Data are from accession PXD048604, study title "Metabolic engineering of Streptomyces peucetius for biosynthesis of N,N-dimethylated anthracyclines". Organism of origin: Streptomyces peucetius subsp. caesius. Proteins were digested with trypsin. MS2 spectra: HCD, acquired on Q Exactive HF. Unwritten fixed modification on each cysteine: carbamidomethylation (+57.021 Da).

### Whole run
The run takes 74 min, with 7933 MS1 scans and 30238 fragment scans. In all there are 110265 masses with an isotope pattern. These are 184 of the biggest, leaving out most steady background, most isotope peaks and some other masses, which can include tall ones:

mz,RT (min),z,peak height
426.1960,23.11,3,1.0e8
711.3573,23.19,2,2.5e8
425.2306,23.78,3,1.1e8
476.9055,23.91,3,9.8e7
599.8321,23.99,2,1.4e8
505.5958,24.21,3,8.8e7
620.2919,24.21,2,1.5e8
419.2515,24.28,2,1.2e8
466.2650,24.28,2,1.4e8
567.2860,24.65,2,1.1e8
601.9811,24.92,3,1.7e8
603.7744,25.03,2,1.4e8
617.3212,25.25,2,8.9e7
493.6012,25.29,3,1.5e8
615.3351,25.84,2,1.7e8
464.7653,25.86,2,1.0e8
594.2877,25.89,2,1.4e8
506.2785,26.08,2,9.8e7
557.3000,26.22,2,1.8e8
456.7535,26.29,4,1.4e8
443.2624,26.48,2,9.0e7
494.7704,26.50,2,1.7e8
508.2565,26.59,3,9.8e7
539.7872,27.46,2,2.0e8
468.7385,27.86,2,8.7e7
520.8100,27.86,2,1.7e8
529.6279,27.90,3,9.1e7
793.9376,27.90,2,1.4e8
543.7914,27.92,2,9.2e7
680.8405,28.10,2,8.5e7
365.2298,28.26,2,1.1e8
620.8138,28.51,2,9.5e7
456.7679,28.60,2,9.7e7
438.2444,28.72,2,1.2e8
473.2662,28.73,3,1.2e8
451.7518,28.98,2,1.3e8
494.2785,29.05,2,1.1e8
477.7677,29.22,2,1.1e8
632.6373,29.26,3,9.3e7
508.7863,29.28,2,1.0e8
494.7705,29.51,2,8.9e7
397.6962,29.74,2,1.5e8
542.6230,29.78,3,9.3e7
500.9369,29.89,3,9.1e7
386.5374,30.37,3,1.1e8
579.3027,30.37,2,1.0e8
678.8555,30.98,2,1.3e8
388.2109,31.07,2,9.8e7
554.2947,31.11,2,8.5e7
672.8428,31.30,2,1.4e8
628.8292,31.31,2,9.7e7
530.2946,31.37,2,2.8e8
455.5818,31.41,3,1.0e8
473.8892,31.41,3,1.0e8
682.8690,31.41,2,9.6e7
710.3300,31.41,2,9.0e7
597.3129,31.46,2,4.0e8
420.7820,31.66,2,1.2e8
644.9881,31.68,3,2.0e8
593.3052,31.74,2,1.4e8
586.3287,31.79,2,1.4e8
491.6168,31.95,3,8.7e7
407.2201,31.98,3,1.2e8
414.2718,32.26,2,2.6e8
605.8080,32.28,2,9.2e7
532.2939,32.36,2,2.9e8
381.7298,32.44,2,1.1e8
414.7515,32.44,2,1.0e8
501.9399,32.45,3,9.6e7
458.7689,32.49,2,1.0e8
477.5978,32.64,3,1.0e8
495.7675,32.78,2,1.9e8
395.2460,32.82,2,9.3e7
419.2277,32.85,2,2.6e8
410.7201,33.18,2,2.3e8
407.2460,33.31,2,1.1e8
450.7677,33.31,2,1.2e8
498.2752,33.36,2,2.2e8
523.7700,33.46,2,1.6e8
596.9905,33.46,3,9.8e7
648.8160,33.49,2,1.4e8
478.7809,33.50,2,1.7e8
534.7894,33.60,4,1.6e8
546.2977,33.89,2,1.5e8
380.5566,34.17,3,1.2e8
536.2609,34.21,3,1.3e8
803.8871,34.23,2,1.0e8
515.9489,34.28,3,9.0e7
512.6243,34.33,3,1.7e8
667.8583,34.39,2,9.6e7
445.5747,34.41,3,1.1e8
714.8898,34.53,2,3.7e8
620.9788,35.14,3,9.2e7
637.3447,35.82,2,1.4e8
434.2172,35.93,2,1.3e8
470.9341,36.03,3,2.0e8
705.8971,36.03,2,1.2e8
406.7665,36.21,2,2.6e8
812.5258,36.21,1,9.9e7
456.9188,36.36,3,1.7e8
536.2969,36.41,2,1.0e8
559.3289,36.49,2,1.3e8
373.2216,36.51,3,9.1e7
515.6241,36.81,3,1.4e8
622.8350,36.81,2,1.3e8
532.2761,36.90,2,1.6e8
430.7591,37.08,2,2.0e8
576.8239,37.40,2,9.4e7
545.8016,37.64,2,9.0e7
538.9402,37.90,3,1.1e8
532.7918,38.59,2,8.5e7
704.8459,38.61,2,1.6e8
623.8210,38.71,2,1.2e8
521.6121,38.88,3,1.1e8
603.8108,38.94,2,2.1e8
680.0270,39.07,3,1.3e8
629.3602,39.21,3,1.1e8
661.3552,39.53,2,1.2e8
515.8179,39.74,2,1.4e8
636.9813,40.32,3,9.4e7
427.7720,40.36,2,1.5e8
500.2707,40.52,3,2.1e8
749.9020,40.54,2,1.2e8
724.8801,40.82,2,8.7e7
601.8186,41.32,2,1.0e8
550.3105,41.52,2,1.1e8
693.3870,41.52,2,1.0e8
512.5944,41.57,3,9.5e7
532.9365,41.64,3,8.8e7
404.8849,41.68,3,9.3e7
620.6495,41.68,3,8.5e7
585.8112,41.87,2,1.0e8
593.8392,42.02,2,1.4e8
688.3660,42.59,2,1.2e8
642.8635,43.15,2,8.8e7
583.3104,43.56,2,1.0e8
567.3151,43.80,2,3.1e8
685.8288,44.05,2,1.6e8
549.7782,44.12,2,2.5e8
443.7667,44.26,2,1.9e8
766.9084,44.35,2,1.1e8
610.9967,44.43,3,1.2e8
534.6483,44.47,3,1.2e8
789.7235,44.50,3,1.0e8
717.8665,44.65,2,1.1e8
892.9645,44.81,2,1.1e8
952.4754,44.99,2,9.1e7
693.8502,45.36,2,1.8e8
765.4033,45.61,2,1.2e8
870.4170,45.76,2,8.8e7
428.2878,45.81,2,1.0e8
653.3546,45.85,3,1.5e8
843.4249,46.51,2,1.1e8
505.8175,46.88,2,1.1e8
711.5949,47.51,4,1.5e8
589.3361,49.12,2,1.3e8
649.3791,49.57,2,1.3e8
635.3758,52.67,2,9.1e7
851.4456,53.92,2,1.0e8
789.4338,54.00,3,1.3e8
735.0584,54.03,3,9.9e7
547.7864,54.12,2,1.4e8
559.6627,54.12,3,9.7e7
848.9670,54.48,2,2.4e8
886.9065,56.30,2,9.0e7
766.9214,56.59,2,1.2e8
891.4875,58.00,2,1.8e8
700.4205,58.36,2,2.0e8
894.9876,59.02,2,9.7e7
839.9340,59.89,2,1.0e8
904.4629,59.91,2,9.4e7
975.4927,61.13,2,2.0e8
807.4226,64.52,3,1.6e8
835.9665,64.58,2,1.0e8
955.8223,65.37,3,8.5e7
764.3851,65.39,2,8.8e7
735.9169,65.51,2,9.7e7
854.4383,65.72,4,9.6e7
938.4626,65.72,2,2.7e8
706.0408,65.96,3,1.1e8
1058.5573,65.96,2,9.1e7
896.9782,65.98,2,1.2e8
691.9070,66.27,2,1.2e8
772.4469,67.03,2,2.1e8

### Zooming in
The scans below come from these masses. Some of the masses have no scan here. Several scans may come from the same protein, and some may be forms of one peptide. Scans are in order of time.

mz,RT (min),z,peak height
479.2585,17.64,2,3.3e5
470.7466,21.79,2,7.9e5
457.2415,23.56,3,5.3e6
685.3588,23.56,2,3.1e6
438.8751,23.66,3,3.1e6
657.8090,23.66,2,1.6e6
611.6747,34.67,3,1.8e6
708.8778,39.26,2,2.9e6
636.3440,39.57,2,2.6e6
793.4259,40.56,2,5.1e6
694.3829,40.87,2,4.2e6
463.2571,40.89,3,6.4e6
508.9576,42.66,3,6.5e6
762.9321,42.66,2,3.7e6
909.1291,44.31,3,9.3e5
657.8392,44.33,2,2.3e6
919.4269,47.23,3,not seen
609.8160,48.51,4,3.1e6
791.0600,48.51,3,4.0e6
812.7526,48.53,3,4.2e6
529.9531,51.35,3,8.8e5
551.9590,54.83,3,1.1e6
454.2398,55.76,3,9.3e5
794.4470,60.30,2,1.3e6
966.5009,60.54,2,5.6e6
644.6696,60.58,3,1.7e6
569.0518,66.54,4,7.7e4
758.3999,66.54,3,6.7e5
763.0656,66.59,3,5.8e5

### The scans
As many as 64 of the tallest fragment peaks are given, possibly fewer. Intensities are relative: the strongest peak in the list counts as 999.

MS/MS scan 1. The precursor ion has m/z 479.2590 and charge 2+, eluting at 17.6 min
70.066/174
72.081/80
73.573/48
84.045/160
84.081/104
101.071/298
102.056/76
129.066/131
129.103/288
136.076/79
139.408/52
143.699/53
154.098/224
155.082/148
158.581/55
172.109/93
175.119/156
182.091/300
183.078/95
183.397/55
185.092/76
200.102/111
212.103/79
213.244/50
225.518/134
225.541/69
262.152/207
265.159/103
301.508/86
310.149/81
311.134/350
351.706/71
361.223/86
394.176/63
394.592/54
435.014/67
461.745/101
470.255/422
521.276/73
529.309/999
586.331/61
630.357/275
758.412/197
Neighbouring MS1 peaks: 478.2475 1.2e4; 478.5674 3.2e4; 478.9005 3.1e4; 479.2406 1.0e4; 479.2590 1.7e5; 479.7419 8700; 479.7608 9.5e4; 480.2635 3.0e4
Interpretation: QAQTPAVSR
Match probability: 99%
Assigned peaks: 70.066 immonium P; 72.081 immonium V; 84.045 immonium Q-NH3; 101.071 a1; 172.109 a2; 175.119 y1; 182.091 b2-H2O; 183.078 b2-NH3; 200.102 b2; 262.152 y2; 265.159 y5 2+; 310.149 b3-H2O; 311.134 b3-NH3; 361.223 y3; 470.255 precursor-H2O 2+; 529.309 y5; 630.357 y6; 758.412 y7

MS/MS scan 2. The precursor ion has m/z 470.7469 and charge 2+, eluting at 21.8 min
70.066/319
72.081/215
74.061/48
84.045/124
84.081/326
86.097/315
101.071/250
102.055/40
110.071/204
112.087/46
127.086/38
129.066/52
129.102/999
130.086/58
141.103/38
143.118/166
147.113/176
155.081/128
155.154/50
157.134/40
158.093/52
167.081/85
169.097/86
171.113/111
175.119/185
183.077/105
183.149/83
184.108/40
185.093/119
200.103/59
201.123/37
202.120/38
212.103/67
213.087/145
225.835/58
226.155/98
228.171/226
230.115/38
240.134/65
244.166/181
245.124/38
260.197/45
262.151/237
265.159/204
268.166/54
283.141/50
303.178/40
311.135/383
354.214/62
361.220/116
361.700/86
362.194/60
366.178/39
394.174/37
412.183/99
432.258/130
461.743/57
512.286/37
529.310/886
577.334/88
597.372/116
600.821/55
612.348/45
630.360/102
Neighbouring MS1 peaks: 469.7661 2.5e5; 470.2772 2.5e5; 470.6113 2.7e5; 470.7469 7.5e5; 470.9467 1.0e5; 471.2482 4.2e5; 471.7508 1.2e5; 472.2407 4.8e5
Against scan 1, this peptide measures about 17.02 Da lighter. The peaks in common include scan 1's y1, y2, y3, y5, y5 2+ and y6. Shifted by that mass: scan 1's b2 to 183.077.
Interpretation: [Gln->pyro-Glu]-QAQTPAVSR
Match probability: 99%
Assigned peaks: 70.066 immonium P; 72.081 immonium V; 74.061 immonium T; 84.045 a1; 101.071 immonium Q; 112.087 immonium R-NH3; 141.103 internal-PA-CO; 143.118 internal-AV-CO; 155.081 a2; 158.093 y1-NH3; 169.097 internal-PA; 171.113 internal-AV; 175.119 y1; 183.077 b2; 200.103 internal-AQ; 202.120 internal-QT-CO; 212.103 internal-QT-H2O; 230.115 internal-QT; 245.124 y2-NH3; 262.151 y2; 265.159 y5 2+; 268.166 internal-PAV; 283.141 a3; 311.135 b3; 361.220 y3; 394.174 b4-H2O; 412.183 b4; 432.258 y4; 461.743 precursor-H2O 2+; 512.286 y5-NH3; 529.310 y5; 612.348 y6-H2O; 630.360 y6

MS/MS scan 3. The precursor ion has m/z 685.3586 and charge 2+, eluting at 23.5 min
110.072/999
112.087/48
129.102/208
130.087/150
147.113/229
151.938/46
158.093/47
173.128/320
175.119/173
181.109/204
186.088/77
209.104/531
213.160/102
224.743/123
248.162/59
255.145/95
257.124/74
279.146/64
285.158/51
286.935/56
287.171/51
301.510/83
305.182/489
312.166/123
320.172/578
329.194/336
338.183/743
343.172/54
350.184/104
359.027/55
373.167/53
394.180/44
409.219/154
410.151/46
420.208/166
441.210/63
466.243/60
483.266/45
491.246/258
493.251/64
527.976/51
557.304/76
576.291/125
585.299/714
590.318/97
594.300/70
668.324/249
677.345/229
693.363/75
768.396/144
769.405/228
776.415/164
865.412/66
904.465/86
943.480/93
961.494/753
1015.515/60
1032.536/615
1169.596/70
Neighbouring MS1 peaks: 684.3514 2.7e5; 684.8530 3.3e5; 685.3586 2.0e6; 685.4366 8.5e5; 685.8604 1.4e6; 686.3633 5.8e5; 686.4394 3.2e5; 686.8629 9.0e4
Interpretation: SIHAGQVSVADGTK
Match probability: 99%
Assigned peaks: 110.072 immonium H; 129.102 y1-H2O; 130.087 y1-NH3; 147.113 y1; 158.093 internal-GQ-CO; 173.128 a2; 181.109 internal-HA-CO; 186.088 internal-GQ; 209.104 internal-HA; 248.162 y2; 257.124 internal-AGQ; 287.171 y3-H2O; 305.182 y3; 320.172 b3-H2O; 338.183 b3; 394.180 internal-HAGQ; 409.219 b4; 420.208 y4; 466.243 b5; 491.246 y5; 576.291 b6-H2O; 585.299 y12 2+; 590.318 y6; 594.300 b6; 677.345 y7; 693.363 b7; 776.415 y8; 904.465 y9; 943.480 y10-H2O; 961.494 y10; 1015.515 y11-NH3; 1032.536 y11; 1169.596 y12

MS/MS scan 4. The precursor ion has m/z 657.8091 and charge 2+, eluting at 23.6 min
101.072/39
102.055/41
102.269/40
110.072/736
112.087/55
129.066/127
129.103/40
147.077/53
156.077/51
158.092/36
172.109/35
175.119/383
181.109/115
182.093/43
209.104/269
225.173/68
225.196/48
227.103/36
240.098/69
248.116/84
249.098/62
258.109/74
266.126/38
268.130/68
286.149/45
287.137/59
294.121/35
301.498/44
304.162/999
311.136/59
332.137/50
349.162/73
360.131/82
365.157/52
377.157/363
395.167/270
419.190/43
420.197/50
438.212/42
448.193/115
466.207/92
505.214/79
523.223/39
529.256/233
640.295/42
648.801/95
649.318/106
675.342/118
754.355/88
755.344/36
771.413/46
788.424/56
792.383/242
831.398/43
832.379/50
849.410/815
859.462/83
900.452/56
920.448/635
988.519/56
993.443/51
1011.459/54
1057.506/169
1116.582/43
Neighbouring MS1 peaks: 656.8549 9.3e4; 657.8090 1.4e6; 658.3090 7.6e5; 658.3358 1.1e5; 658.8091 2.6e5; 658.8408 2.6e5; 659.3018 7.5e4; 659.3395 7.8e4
Interpretation: EQHAGPYLDER
Match probability: 99%
Assigned peaks: 101.072 immonium Q; 102.055 a1; 110.072 immonium H; 112.087 immonium R-NH3; 129.066 internal-AG; 158.092 y1-NH3; 175.119 y1; 181.109 internal-HA-CO; 209.104 internal-HA; 240.098 b2-H2O; 258.109 b2; 266.126 internal-QH; 286.149 y2-H2O; 287.137 y2-NH3; 304.162 y2; 377.157 b3-H2O; 395.167 b3; 419.190 y3; 438.212 a4; 448.193 b4-H2O; 466.207 b4; 505.214 b5-H2O; 523.223 b5; 529.256 y9 2+; 648.801 precursor-H2O 2+; 792.383 y6; 831.398 y7-H2O; 832.379 y7-NH3; 849.410 y7; 920.448 y8; 993.443 b9-H2O; 1011.459 b9; 1057.506 y9

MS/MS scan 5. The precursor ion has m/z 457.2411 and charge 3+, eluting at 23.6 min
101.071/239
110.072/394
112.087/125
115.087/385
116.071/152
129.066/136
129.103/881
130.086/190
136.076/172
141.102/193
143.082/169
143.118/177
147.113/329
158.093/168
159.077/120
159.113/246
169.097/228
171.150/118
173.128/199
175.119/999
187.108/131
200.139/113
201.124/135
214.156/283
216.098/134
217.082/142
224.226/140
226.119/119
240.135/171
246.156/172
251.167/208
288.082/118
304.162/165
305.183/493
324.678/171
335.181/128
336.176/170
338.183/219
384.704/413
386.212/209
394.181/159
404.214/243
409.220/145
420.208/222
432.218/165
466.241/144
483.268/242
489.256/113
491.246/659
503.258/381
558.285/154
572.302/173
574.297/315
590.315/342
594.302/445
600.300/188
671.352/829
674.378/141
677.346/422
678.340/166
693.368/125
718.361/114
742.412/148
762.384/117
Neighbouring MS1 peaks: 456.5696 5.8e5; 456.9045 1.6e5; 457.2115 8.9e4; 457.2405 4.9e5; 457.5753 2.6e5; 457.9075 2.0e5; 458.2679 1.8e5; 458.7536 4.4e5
Same neutral mass as scan 3, at another charge and at about the same time. Recurring here: scan 3's b6, b7, y1, y3, y4, y5, y6 and y7.
Interpretation: SIHAGQVSVADGTK
Match probability: 99%
Assigned peaks: 101.071 immonium Q; 110.072 immonium H; 116.071 y2-NH3 2+; 129.103 y1-H2O; 130.086 y1-NH3; 147.113 y1; 173.128 a2; 201.124 b2; 305.183 y3; 338.183 b3; 394.181 internal-HAGQ; 409.220 b4; 420.208 y4; 466.241 b5; 491.246 y5; 572.302 y6-H2O; 590.315 y6; 594.302 b6; 677.346 y7; 693.368 b7; 762.384 b8-H2O
Likely interfering peptide: AKDDGIPPAAAADR [z=3] - 175.119 y1; 200.139 b2; 432.218 y4; 503.258 y5; 574.297 y6; 600.300 b6; 671.352 y7

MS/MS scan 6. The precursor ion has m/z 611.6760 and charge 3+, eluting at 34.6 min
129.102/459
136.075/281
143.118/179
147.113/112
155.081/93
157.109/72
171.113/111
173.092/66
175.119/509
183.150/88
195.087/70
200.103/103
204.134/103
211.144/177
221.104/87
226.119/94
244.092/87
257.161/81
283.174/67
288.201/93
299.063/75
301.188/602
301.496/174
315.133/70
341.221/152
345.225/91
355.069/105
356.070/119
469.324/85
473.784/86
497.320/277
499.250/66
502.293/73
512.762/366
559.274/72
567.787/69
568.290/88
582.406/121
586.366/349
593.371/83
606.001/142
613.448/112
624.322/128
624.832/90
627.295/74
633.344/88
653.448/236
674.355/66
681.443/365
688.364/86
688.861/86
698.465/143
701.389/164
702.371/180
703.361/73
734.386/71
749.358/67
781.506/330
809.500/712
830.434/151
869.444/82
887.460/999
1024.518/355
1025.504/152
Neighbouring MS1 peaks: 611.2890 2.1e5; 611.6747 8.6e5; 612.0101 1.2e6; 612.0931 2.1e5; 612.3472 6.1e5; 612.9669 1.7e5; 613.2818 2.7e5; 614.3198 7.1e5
Interpretation: RLAGVLAQHGEDQLAVR
Match probability: 99%
Assigned peaks: 143.118 internal-AV-CO; 157.109 y1-H2O; 171.113 internal-AV; 175.119 y1; 195.087 internal-HG; 200.103 internal-AQ; 244.092 internal-DQ; 257.161 y2-NH3; 341.221 b7 2+; 345.225 y3; 469.324 a5; 473.784 b9 2+; 497.320 b5; 502.293 b10 2+; 512.762 y9 2+; 567.787 y10-H2O 2+; 568.290 y10-H2O 2+ isotope; 586.366 y5; 593.371 b6-NH3; 606.001 precursor-NH3 3+; 624.322 b12 2+; 653.448 a7; 681.443 b7; 688.364 b13 2+; 688.861 b13 2+ isotope; 701.389 y6; 781.506 a8; 809.500 b8; 830.434 y7; 869.444 y8-H2O; 887.460 y8; 1024.518 y9

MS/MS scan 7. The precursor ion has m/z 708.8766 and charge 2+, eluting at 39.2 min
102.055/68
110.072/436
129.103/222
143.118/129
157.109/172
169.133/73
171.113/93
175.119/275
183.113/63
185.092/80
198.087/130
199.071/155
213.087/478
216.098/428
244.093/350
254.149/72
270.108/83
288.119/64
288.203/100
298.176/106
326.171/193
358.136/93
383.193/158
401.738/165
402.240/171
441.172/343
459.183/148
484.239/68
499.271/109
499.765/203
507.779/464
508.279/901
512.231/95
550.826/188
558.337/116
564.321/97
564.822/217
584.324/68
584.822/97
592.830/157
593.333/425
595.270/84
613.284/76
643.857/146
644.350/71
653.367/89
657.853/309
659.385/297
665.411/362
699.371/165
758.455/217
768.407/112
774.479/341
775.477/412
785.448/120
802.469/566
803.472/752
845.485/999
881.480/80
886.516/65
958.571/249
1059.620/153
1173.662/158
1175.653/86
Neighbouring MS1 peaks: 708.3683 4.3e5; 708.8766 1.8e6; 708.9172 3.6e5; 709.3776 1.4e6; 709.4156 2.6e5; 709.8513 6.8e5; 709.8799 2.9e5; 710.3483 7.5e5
Interpretation: LGTTYLDVHELR
Match probability: 55%
Not ruled out: something else - 45%
Assigned peaks: 102.055 immonium E; 110.072 immonium H; 143.118 a2; 157.109 y1-H2O; 171.113 b2; 175.119 y1; 254.149 b3-H2O; 288.203 y2; 653.367 y5; 768.407 y6; 881.480 y7

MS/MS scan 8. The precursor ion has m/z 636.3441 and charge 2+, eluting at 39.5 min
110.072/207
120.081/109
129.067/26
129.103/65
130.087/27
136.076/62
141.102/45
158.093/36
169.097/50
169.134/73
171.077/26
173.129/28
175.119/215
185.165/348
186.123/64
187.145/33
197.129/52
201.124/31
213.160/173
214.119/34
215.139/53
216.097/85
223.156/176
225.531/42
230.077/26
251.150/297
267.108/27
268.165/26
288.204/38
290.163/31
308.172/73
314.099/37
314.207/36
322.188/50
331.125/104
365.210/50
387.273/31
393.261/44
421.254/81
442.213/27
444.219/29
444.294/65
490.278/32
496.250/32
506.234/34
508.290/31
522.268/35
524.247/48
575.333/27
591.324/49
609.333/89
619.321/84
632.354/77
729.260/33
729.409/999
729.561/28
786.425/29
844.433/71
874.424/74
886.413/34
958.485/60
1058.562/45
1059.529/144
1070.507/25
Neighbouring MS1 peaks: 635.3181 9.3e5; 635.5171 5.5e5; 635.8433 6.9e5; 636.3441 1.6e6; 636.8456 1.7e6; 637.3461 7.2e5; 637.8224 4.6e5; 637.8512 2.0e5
Interpretation: VLTNDPGMGVIR
Match probability: 99%
Assigned peaks: 158.093 y1-NH3; 175.119 y1; 185.165 a2; 187.145 internal-LT-CO; 197.129 internal-LT-H2O; 213.160 b2; 215.139 internal-LT; 216.097 internal-TN; 230.077 internal-ND; 288.204 y2; 308.172 y6-NH3 2+; 314.207 b3; 331.125 internal-TND; 365.210 y7 2+; 387.273 y3; 442.213 internal-PGMGV; 444.294 y4; 575.333 y5; 632.354 y6; 729.409 y7; 844.433 y8; 958.485 y9; 1059.529 y10

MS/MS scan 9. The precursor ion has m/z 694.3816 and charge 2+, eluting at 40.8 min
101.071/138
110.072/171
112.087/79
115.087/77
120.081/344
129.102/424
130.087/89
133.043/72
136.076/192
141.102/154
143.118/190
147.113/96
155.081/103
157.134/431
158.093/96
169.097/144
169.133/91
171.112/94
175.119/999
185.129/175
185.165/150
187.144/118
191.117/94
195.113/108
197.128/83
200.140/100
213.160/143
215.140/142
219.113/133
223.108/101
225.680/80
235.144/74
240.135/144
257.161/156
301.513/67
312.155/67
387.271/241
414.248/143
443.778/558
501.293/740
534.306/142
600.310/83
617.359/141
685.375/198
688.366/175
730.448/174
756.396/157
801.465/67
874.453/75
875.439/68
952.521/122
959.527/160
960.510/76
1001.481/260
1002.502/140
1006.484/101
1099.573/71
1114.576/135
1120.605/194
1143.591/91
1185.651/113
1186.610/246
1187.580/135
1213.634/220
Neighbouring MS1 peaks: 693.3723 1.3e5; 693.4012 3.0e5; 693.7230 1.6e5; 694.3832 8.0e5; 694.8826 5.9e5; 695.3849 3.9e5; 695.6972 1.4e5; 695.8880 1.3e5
Interpretation: ALSDDRITELVR
Match probability: 99%
Assigned peaks: 112.087 immonium R-NH3; 157.134 a2; 158.093 y1-NH3; 175.119 y1; 185.129 b2; 185.165 internal-LV-CO; 187.144 internal-IT-CO; 197.128 internal-IT-H2O; 213.160 internal-LV; 215.140 internal-IT; 257.161 y2-NH3; 387.271 y3; 443.778 y7 2+; 501.293 y8 2+; 617.359 y5; 685.375 precursor-H2O 2+; 730.448 y6; 1001.481 b9; 1099.573 y9-NH3; 1114.576 b10; 1185.651 a11; 1186.610 y10-NH3; 1213.634 b11

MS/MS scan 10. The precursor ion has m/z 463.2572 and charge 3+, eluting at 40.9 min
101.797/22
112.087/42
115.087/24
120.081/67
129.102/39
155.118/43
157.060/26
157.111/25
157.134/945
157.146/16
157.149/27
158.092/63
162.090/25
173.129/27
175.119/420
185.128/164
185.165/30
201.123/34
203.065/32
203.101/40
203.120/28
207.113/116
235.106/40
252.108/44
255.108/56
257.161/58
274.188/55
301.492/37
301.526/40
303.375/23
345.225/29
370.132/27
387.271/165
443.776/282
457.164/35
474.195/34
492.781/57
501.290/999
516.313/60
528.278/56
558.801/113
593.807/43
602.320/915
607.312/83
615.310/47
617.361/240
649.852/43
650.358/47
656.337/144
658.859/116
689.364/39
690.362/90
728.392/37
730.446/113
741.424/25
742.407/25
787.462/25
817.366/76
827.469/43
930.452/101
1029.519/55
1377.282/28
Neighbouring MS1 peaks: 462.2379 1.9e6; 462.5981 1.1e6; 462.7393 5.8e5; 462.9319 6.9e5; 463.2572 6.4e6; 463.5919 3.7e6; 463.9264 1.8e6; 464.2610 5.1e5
Same neutral mass as scan 9, in a different charge state and at about the same time. Recurring here: that scan's b2, y1, y3, y5, y6, y7 2+ and y8 2+.
Interpretation: ALSDDRITELVR
Match probability: 99%
Assigned peaks: 112.087 immonium R-NH3; 157.134 a2; 158.092 y1-NH3; 173.129 internal-LS-CO; 175.119 y1; 185.128 b2; 201.123 internal-LS; 203.065 internal-SD; 257.161 y2-NH3; 274.188 y2; 387.271 y3; 443.776 y7 2+; 474.195 internal-SDDR; 492.781 y8-NH3 2+; 501.290 y8 2+; 516.313 y4; 558.801 y9 2+; 593.807 y10-NH3 2+; 602.320 y10 2+; 617.361 y5; 649.852 y11-H2O 2+; 650.358 y11-H2O 2+ isotope; 658.859 y11 2+; 730.446 y6

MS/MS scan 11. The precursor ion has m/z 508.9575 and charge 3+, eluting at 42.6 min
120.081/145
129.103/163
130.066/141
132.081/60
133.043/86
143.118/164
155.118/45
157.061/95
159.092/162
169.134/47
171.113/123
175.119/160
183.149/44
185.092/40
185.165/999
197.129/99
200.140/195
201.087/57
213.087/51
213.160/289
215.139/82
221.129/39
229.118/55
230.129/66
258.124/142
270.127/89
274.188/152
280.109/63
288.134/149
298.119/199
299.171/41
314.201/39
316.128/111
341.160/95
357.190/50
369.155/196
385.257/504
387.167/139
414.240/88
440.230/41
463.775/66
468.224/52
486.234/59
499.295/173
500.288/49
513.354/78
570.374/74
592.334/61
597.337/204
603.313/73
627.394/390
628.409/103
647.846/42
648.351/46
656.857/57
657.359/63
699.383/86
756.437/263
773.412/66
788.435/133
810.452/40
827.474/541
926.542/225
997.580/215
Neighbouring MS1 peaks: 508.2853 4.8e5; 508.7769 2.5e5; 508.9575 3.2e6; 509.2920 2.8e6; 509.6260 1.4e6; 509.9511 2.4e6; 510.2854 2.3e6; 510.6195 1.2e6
Interpretation: LVEWAVAEGGPIRK
Match probability: 99%
Assigned peaks: 129.103 y1-H2O; 143.118 internal-AV-CO; 159.092 immonium W; 171.113 internal-AV; 185.165 a2; 200.140 y3-NH3 2+; 201.087 internal-AE; 213.160 b2; 229.118 internal-VE; 230.129 internal-WA-CO; 258.124 internal-WA; 288.134 internal-EW-CO; 298.119 internal-EW-H2O; 314.201 y6 2+; 316.128 internal-EW; 357.190 internal-WAV; 369.155 internal-EWA-H2O; 387.167 internal-EWA; 414.240 y8 2+; 463.775 y9 2+; 486.234 internal-VEWA; 499.295 y10 2+; 513.354 y4; 570.374 y5; 592.334 y11 2+; 627.394 y6; 647.846 y12-H2O 2+; 648.351 y12-H2O 2+ isotope; 656.857 y12 2+; 657.359 y12 2+ isotope; 756.437 y7; 810.452 y8-NH3; 827.474 y8; 926.542 y9; 997.580 y10

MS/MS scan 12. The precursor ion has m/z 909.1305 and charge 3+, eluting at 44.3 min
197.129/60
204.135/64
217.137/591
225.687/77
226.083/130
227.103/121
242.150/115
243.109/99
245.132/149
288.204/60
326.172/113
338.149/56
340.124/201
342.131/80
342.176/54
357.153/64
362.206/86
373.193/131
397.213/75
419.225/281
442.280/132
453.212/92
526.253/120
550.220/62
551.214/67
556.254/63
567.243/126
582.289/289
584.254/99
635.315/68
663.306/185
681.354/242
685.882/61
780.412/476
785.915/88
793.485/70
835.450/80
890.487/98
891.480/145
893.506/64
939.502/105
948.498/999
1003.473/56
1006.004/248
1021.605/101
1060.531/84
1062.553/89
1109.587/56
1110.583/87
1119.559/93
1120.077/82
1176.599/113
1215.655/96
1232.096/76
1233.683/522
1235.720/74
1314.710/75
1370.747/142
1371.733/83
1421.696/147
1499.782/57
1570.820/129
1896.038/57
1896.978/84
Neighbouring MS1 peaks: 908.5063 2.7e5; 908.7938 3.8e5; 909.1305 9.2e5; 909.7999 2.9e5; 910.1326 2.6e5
Interpretation: MLQNNLDPEVAEHPDKLVVYGGTGK isolated at M+1
Match probability: 99%
Assigned peaks: 204.135 y2; 217.137 a2; 227.103 internal-PE; 242.150 internal-LQ; 243.109 internal-QN; 245.132 b2; 326.172 internal-LDP; 338.149 internal-AEH; 342.131 internal-DPE; 342.176 internal-NNL; 357.153 internal-QNN; 362.206 y4; 373.193 b3; 419.225 y5; 526.253 internal-PEVAE; 582.289 y6; 584.254 b5-NH3; 663.306 internal-PEVAEH; 681.354 y7; 685.882 y13 2+; 785.915 y15 2+; 835.450 y16 2+; 893.506 y9; 939.502 y18-H2O 2+; 948.498 y18 2+; 1006.004 y19 2+; 1021.605 y10; 1062.553 y20 2+; 1110.583 y21-H2O 2+; 1119.559 y21 2+; 1176.599 y22 2+; 1232.096 y23-NH3 2+; 1233.683 y12; 1370.747 y13; 1499.782 y14; 1570.820 y15

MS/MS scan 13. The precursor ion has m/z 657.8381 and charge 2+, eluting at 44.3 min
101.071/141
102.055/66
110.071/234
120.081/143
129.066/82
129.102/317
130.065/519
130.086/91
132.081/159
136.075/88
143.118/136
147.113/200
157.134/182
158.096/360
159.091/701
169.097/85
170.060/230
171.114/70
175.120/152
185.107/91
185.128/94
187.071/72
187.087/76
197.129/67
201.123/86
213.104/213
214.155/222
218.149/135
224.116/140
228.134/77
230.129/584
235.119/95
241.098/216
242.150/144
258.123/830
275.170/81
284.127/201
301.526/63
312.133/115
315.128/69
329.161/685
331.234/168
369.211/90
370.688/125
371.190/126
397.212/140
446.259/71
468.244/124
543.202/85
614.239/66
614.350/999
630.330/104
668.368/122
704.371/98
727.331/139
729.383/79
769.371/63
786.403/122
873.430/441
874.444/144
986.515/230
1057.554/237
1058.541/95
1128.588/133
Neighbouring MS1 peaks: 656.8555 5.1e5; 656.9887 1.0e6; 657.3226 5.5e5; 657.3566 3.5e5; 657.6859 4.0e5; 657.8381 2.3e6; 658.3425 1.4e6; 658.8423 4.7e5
Interpretation: WAALSGDPADIAK
Match probability: 99%
Assigned peaks: 129.102 y1-H2O; 130.086 y1-NH3; 147.113 y1; 157.134 internal-AL-CO; 159.091 immonium W; 169.097 internal-PA; 185.128 internal-AL; 187.071 internal-AD; 201.123 y2-NH3; 218.149 y2; 230.129 a2; 258.123 b2; 329.161 b3; 331.234 y3; 371.190 internal-ADIA; 446.259 y4; 468.244 internal-PADIA; 614.350 y6; 729.383 y7; 769.371 y8-NH3; 786.403 y8; 873.430 y9; 986.515 y10; 1057.554 y11; 1128.588 y12

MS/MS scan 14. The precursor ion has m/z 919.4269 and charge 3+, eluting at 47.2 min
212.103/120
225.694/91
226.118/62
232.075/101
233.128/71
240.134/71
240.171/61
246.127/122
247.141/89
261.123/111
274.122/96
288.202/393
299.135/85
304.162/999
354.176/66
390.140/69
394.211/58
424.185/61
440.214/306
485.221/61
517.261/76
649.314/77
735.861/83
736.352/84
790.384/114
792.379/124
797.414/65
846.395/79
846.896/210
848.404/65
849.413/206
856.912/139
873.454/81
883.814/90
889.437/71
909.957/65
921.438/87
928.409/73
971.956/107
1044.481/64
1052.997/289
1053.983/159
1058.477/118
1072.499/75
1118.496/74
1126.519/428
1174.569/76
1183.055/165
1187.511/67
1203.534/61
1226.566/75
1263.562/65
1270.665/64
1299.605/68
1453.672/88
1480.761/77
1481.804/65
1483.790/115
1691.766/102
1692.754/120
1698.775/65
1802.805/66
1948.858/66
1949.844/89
Interpretation: GTACLFYNDLEREQHAGPYLDER isolated at M+2
Match probability: 90%
Assigned peaks: 212.103 b3-H2O; 226.118 internal-AGP; 304.162 y2; 390.140 b4; 485.221 b5-H2O; 735.861 y12 2+; 792.379 y6; 848.404 y14-NH3 2+; 849.413 y7; 856.912 y14 2+; 1044.481 y17-NH3 2+; 1052.997 y17 2+; 1126.519 y18 2+; 1174.569 y19-NH3 2+; 1183.055 y19 2+; 1453.672 y12-NH3

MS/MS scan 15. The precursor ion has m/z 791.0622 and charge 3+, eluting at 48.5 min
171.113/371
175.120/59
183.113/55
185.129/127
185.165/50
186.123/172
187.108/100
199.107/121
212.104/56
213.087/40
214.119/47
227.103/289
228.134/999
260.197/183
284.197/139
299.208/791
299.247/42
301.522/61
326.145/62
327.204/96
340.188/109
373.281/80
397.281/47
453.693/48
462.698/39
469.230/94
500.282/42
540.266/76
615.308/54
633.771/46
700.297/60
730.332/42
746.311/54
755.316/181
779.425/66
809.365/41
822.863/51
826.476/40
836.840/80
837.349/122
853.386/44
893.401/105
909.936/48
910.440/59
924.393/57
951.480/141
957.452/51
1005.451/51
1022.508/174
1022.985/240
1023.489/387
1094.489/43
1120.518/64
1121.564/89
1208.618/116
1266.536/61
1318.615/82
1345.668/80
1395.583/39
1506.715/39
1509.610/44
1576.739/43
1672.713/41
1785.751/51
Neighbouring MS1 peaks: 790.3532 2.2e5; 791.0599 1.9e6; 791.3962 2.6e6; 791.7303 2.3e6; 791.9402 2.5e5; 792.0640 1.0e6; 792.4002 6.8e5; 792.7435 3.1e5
Interpretation: LGGVPEIEACHSVAGDENYILK
Match probability: 99%
Assigned peaks: 171.113 b2; 214.119 internal-GGV; 228.134 b3; 260.197 y2; 299.208 a4; 327.204 b4; 340.188 internal-PEI; 373.281 y3; 469.230 internal-PEIE; 540.266 internal-PEIEA; 700.297 internal-PEIEAC; 779.425 y6; 853.386 y15 2+; 909.936 y16 2+; 910.440 y16 2+ isotope; 951.480 y8; 1022.508 y9; 1022.985 y18 2+; 1023.489 y18 2+ isotope; 1208.618 y11; 1345.668 y12; 1576.739 y14

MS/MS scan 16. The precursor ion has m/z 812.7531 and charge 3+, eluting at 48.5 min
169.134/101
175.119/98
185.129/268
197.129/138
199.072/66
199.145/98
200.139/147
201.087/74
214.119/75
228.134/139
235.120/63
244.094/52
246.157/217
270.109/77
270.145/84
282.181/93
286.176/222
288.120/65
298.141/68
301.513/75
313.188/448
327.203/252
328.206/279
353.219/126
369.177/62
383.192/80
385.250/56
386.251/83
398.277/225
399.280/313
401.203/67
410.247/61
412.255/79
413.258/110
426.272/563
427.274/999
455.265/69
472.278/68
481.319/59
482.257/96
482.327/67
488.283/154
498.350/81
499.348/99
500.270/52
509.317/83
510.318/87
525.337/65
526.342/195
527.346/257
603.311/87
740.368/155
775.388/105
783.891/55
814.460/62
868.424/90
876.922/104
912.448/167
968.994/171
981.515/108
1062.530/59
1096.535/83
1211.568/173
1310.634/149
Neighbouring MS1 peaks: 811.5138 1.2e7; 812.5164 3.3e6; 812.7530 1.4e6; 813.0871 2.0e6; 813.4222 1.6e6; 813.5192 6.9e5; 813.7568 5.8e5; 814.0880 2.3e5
Interpretation: LAESVIAADQKVDDLQHDLEAR
Match probability: 99%
Assigned peaks: 175.119 y1; 185.129 b2; 246.157 y2; 270.109 internal-AES-H2O; 286.176 a3; 288.120 internal-AES; 383.192 b4-H2O; 401.203 b4; 472.278 a5; 482.257 b5-H2O; 488.283 y4; 500.270 b5; 603.311 y5; 740.368 y6; 775.388 y13-NH3 2+; 783.891 y13 2+; 868.424 y7; 876.922 y15 2+; 912.448 y16 2+; 968.994 y17 2+; 981.515 y8; 1096.535 y9; 1211.568 y10; 1310.634 y11

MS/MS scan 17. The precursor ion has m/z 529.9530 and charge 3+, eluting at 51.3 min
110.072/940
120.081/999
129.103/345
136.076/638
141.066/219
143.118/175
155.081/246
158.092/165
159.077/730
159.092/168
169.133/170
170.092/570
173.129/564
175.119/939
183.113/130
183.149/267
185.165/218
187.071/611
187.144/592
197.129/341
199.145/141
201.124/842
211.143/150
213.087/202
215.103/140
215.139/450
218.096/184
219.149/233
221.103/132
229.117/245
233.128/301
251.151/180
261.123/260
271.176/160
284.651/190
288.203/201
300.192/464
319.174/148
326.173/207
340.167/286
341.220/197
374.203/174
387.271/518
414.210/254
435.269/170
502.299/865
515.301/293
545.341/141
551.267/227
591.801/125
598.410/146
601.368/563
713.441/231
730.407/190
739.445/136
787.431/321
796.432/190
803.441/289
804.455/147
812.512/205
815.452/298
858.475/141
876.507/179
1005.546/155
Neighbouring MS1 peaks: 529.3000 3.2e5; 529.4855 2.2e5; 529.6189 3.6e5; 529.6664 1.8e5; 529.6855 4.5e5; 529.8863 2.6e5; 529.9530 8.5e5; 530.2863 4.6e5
Interpretation: TLQSLADAGEVDVLR isolated at M+1
Match probability: 90%
Assigned peaks: 158.092 y1-NH3; 175.119 y1; 187.144 a2; 197.129 b2-H2O; 215.139 b2; 271.176 y2-NH3; 288.203 y2; 326.173 b3-NH3; 387.271 y3; 502.299 y4; 601.368 y5; 730.407 y6; 787.431 y7; 858.475 y8
Likely interfering peptide: ARADHQIFVDLFR [z=3] - 414.210 b4; 435.269 y3; 551.267 b5; 796.432 y6

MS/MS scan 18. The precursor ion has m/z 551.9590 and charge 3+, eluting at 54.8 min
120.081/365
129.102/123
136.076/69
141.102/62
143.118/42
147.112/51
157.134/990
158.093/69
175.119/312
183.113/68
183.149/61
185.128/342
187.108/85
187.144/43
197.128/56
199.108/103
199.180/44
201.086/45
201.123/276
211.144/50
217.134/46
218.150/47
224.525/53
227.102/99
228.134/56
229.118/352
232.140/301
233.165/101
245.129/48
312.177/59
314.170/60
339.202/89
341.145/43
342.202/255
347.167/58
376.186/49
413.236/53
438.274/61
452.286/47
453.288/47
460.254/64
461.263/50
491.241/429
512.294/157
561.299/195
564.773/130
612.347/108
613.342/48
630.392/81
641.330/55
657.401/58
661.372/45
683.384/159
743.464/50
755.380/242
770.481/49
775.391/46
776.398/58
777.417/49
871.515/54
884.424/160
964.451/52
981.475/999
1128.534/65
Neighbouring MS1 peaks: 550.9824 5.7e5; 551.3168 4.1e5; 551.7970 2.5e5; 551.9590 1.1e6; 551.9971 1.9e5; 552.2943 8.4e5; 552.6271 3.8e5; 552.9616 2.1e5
Interpretation: AILDLFPENESLHR
Match probability: 99%
Assigned peaks: 120.081 immonium F; 157.134 a2; 158.093 y1-NH3; 175.119 y1; 183.113 internal-SL-H2O; 185.128 b2; 199.108 internal-PE-CO; 201.123 internal-SL; 217.134 internal-FP-CO; 227.102 internal-PE; 229.118 internal-LD; 245.129 internal-FP; 312.177 y2; 341.145 internal-PEN; 342.202 internal-ILD; 376.186 internal-DLF; 413.236 b4; 491.241 y8 2+; 512.294 y4; 564.773 y9 2+; 641.330 y5; 755.380 y6; 884.424 y7; 964.451 y8-NH3; 981.475 y8; 1128.534 y9
Likely interfering peptide: LPIQVPAGVDVTIDGR [z=3] - 211.144 b2; 232.140 y2; 347.167 y3; 452.286 b4; 460.254 y4; 561.299 y5; 775.391 y7

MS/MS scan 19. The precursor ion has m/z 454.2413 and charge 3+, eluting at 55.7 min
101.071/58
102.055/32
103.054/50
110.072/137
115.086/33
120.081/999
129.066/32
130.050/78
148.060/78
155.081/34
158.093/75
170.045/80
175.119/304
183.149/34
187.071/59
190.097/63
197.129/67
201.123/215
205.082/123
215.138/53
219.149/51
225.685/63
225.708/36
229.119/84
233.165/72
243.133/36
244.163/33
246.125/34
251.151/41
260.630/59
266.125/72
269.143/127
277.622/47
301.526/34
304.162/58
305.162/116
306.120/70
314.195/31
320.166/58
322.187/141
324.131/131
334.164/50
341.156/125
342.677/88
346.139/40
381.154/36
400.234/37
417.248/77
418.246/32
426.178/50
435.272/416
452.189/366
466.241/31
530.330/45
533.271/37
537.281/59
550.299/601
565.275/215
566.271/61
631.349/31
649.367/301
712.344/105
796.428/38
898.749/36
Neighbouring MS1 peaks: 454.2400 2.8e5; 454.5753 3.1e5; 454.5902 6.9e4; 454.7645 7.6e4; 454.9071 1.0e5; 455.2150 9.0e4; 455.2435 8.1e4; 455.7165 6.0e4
Interpretation: ADHQIFVDLFR
Match probability: 99%
Assigned peaks: 101.071 immonium Q; 110.072 immonium H; 120.081 immonium F; 158.093 y1-NH3; 175.119 y1; 187.071 b2; 201.123 internal-DL-CO; 229.119 internal-DL; 266.125 internal-HQ; 305.162 y2-NH3; 306.120 b3-H2O; 322.187 y2; 324.131 b3; 381.154 internal-DHQ; 418.246 y3-NH3; 435.272 y3; 452.189 b4; 533.271 y4-NH3; 537.281 a5; 550.299 y4; 565.275 b5; 649.367 y5; 712.344 b6; 796.428 y6

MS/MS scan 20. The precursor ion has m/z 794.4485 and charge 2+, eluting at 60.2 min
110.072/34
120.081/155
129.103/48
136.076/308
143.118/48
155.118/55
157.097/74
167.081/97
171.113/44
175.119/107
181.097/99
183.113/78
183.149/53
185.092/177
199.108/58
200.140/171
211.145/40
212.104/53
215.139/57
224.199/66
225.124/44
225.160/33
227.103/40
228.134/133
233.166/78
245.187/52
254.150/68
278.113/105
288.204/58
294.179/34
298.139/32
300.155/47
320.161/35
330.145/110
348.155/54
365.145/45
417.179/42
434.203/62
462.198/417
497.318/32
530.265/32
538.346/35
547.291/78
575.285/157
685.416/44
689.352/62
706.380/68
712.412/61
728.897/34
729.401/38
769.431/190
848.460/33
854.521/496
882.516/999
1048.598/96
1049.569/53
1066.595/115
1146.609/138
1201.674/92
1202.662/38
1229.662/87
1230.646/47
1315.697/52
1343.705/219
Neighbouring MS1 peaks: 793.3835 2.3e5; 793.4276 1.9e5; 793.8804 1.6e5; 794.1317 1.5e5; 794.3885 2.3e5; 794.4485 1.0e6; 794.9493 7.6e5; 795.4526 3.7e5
Interpretation: RGIGIGSAGLPSYNIL
Match probability: 99%
Assigned peaks: 136.076 immonium Y; 228.134 internal-GIG; 245.187 y2; 330.145 internal-PSY-H2O; 348.155 internal-PSY; 365.145 internal-SYN; 462.198 internal-PSYN; 497.318 b5; 575.285 internal-PSYNI; 689.352 y6-NH3; 706.380 y6; 712.412 b8; 728.897 b15 2+; 729.401 b15 2+ isotope; 769.431 b9; 854.521 a10; 882.516 b10; 1048.598 b12-H2O; 1049.569 b12-NH3; 1066.595 b12; 1201.674 a13; 1229.662 b13; 1343.705 b14

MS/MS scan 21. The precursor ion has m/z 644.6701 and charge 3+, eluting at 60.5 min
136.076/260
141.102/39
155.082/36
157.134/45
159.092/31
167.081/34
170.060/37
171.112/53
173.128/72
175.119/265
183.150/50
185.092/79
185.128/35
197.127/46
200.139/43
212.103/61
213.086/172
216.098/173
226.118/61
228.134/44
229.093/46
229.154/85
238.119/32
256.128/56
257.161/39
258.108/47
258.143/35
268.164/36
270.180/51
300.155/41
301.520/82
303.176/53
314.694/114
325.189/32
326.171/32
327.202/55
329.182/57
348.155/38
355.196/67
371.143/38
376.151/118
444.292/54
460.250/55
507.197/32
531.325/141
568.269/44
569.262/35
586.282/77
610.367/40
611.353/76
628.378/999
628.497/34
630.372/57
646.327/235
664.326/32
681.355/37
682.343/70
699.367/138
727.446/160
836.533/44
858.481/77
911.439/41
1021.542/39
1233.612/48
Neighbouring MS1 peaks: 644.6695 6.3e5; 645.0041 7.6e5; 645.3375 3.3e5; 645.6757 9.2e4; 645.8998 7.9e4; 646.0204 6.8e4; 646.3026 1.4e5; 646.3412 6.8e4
Interpretation: TNIADALPDYMVPSAVVR
Match probability: 99%
Assigned peaks: 136.076 immonium Y; 157.134 internal-IA-CO; 167.081 internal-PS-H2O; 171.112 internal-AV; 175.119 y1; 185.092 internal-PS; 185.128 internal-IA; 197.127 internal-VP; 200.139 internal-NI-CO; 213.086 internal-PD; 216.098 b2; 228.134 internal-NI; 238.119 internal-PSA-H2O; 256.128 internal-PSA; 257.161 y2-NH3; 258.108 internal-ADA; 258.143 internal-SAV; 270.180 internal-AVV; 300.155 internal-IAD; 314.694 y6 2+; 326.171 internal-LPD; 329.182 b3; 355.196 internal-VPSA; 376.151 internal-PDY; 444.292 y4; 531.325 y5; 568.269 b6-H2O; 569.262 b6-NH3; 586.282 b6; 610.367 y6-H2O; 611.353 y6-NH3; 628.378 y6; 681.355 b7-H2O; 682.343 b7-NH3; 699.367 b7; 727.446 y7; 858.481 y8; 911.439 b9; 1021.542 y9

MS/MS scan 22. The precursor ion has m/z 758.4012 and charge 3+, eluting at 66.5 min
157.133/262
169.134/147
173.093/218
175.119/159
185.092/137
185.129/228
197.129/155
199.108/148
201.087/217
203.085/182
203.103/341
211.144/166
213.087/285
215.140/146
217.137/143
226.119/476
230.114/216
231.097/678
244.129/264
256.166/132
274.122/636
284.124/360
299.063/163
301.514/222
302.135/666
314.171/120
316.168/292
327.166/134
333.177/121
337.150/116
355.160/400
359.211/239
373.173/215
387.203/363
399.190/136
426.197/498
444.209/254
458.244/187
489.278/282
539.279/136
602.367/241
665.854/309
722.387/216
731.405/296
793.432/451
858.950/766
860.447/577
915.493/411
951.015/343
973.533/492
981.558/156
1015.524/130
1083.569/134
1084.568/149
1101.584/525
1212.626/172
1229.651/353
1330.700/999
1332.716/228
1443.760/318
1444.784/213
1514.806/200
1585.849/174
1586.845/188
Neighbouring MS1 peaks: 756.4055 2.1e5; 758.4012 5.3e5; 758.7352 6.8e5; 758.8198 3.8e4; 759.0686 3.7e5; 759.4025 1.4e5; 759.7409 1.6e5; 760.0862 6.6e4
Interpretation: AATEAIMAAITQQLEELRGEK
Match probability: 99%
Assigned peaks: 157.133 internal-AI-CO; 173.093 internal-AT; 185.129 internal-AI; 197.129 internal-IT-H2O; 201.087 internal-EA; 203.085 internal-MA; 203.103 internal-TE-CO; 213.087 internal-TE-H2O; 215.140 internal-IT; 226.119 b3-H2O; 230.114 internal-TQ; 231.097 internal-TE; 244.129 b3; 256.166 internal-AAI; 274.122 internal-MAA; 284.124 internal-ATE-H2O; 302.135 internal-ATE; 314.171 internal-EAI; 316.168 internal-AIM; 333.177 y3; 355.160 b4-H2O; 373.173 b4; 387.203 internal-AIMA; 426.197 b5-H2O; 444.209 b5; 489.278 y4; 539.279 b6-H2O; 602.367 y5; 665.854 y11 2+; 722.387 y12 2+; 731.405 y6; 793.432 y14 2+; 858.950 y15 2+; 860.447 y7; 915.493 y16 2+; 951.015 y17 2+; 973.533 y8; 1015.524 y18 2+; 1083.569 y9-H2O; 1084.568 y9-NH3; 1101.584 y9; 1212.626 y10-NH3; 1229.651 y10; 1330.700 y11; 1443.760 y12; 1514.806 y13; 1585.849 y14; 1586.845 y14 isotope

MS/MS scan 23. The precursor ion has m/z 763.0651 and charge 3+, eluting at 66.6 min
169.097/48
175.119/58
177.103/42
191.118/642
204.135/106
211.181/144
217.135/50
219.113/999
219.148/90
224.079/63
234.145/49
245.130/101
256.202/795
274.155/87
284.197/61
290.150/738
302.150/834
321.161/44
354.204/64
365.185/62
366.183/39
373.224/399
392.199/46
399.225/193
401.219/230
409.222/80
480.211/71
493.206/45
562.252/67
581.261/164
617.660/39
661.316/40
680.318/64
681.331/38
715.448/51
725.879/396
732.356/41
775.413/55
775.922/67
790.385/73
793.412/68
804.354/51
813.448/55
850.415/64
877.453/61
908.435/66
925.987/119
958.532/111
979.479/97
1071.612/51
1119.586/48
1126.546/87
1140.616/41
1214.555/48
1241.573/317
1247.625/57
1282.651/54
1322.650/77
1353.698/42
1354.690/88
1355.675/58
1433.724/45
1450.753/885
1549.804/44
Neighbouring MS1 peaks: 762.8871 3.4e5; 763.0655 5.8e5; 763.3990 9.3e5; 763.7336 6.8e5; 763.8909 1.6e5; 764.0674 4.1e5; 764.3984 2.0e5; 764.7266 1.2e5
Interpretation: AFAFPGFVPAYIRPLFCEGK
Match probability: 99%
Assigned peaks: 169.097 internal-PA; 191.118 a2; 204.135 y2; 217.135 internal-FP-CO; 219.113 b2; 245.130 internal-FP; 290.150 b3; 302.150 internal-FPG; 366.183 internal-FAF; 401.219 internal-PGFV; 493.206 y4; 725.879 y12 2+; 775.413 y13 2+; 850.415 y7; 877.453 y15 2+; 925.987 y16 2+; 1119.586 y9; 1282.651 y10; 1353.698 y11; 1433.724 y12-NH3; 1450.753 y12; 1549.804 y13

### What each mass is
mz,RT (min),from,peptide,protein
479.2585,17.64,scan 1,QAQTPAVSR,DUF2252 domain-containing protein (A0ABY6I3P8)
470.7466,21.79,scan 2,[Gln->pyro-Glu]-QAQTPAVSR,DUF2252 domain-containing protein (A0ABY6I3P8)
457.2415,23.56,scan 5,SIHAGQVSVADGTK,hutU
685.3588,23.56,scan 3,SIHAGQVSVADGTK,hutU
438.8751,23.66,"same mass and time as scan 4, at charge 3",EQHAGPYLDER,DUF2252 domain-containing protein (A0ABY6I3P8)
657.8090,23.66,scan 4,EQHAGPYLDER,DUF2252 domain-containing protein (A0ABY6I3P8)
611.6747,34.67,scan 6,RLAGVLAQHGEDQLAVR,-
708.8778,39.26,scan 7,LGTTYLDVHELR (uncertain),-
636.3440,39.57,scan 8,VLTNDPGMGVIR,hutU
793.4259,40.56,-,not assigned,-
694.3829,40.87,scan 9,ALSDDRITELVR,DUF2252 domain-containing protein (A0ABY6I3P8)
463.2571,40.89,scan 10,ALSDDRITELVR,DUF2252 domain-containing protein (A0ABY6I3P8)
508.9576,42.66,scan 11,LVEWAVAEGGPIRK,-
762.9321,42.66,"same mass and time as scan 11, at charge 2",LVEWAVAEGGPIRK,-
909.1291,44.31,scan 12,MLQNNLDPEVAEHPDKLVVYGGTGK isolated at M+1,hutU
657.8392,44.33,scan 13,WAALSGDPADIAK,hutU
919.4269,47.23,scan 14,GTACLFYNDLEREQHAGPYLDER isolated at M+2,DUF2252 domain-containing protein (A0ABY6I3P8)
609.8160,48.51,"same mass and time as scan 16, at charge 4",LAESVIAADQKVDDLQHDLEAR,-
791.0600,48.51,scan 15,LGGVPEIEACHSVAGDENYILK,-
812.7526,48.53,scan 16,LAESVIAADQKVDDLQHDLEAR,-
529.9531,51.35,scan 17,TLQSLADAGEVDVLR isolated at M+1,Transcriptional repressor (A0ABY6I4X4)
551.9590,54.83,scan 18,AILDLFPENESLHR,hutU
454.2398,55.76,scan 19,ADHQIFVDLFR,DUF2252 domain-containing protein (A0ABY6I3P8)
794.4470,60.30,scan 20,RGIGIGSAGLPSYNIL,DUF2252 domain-containing protein (A0ABY6I3P8)
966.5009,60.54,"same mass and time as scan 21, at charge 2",TNIADALPDYMVPSAVVR,-
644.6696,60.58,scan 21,TNIADALPDYMVPSAVVR,-
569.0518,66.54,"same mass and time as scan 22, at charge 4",AATEAIMAAITQQLEELRGEK,-
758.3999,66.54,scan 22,AATEAIMAAITQQLEELRGEK,-
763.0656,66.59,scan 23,AFAFPGFVPAYIRPLFCEGK,hutU

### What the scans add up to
- Scans 1, 2, 4, 9, 10, 14, 19 and 20: 6 peptides of DUF2252 domain-containing protein (OGH68_09000, A0ABY6I3P8). These scans cover residues 51-73, 132-143, 254-269, 287-295 and 424-434 of its 441 residues.
- Scans 3, 5, 8, 12, 13, 18 and 23: 6 peptides of Urocanate hydratase (hutU, A0ABY6I677). These scans cover residues 28-52, 333-352, 357-369, 373-386, 493-506 and 515-526 of its 554 residues.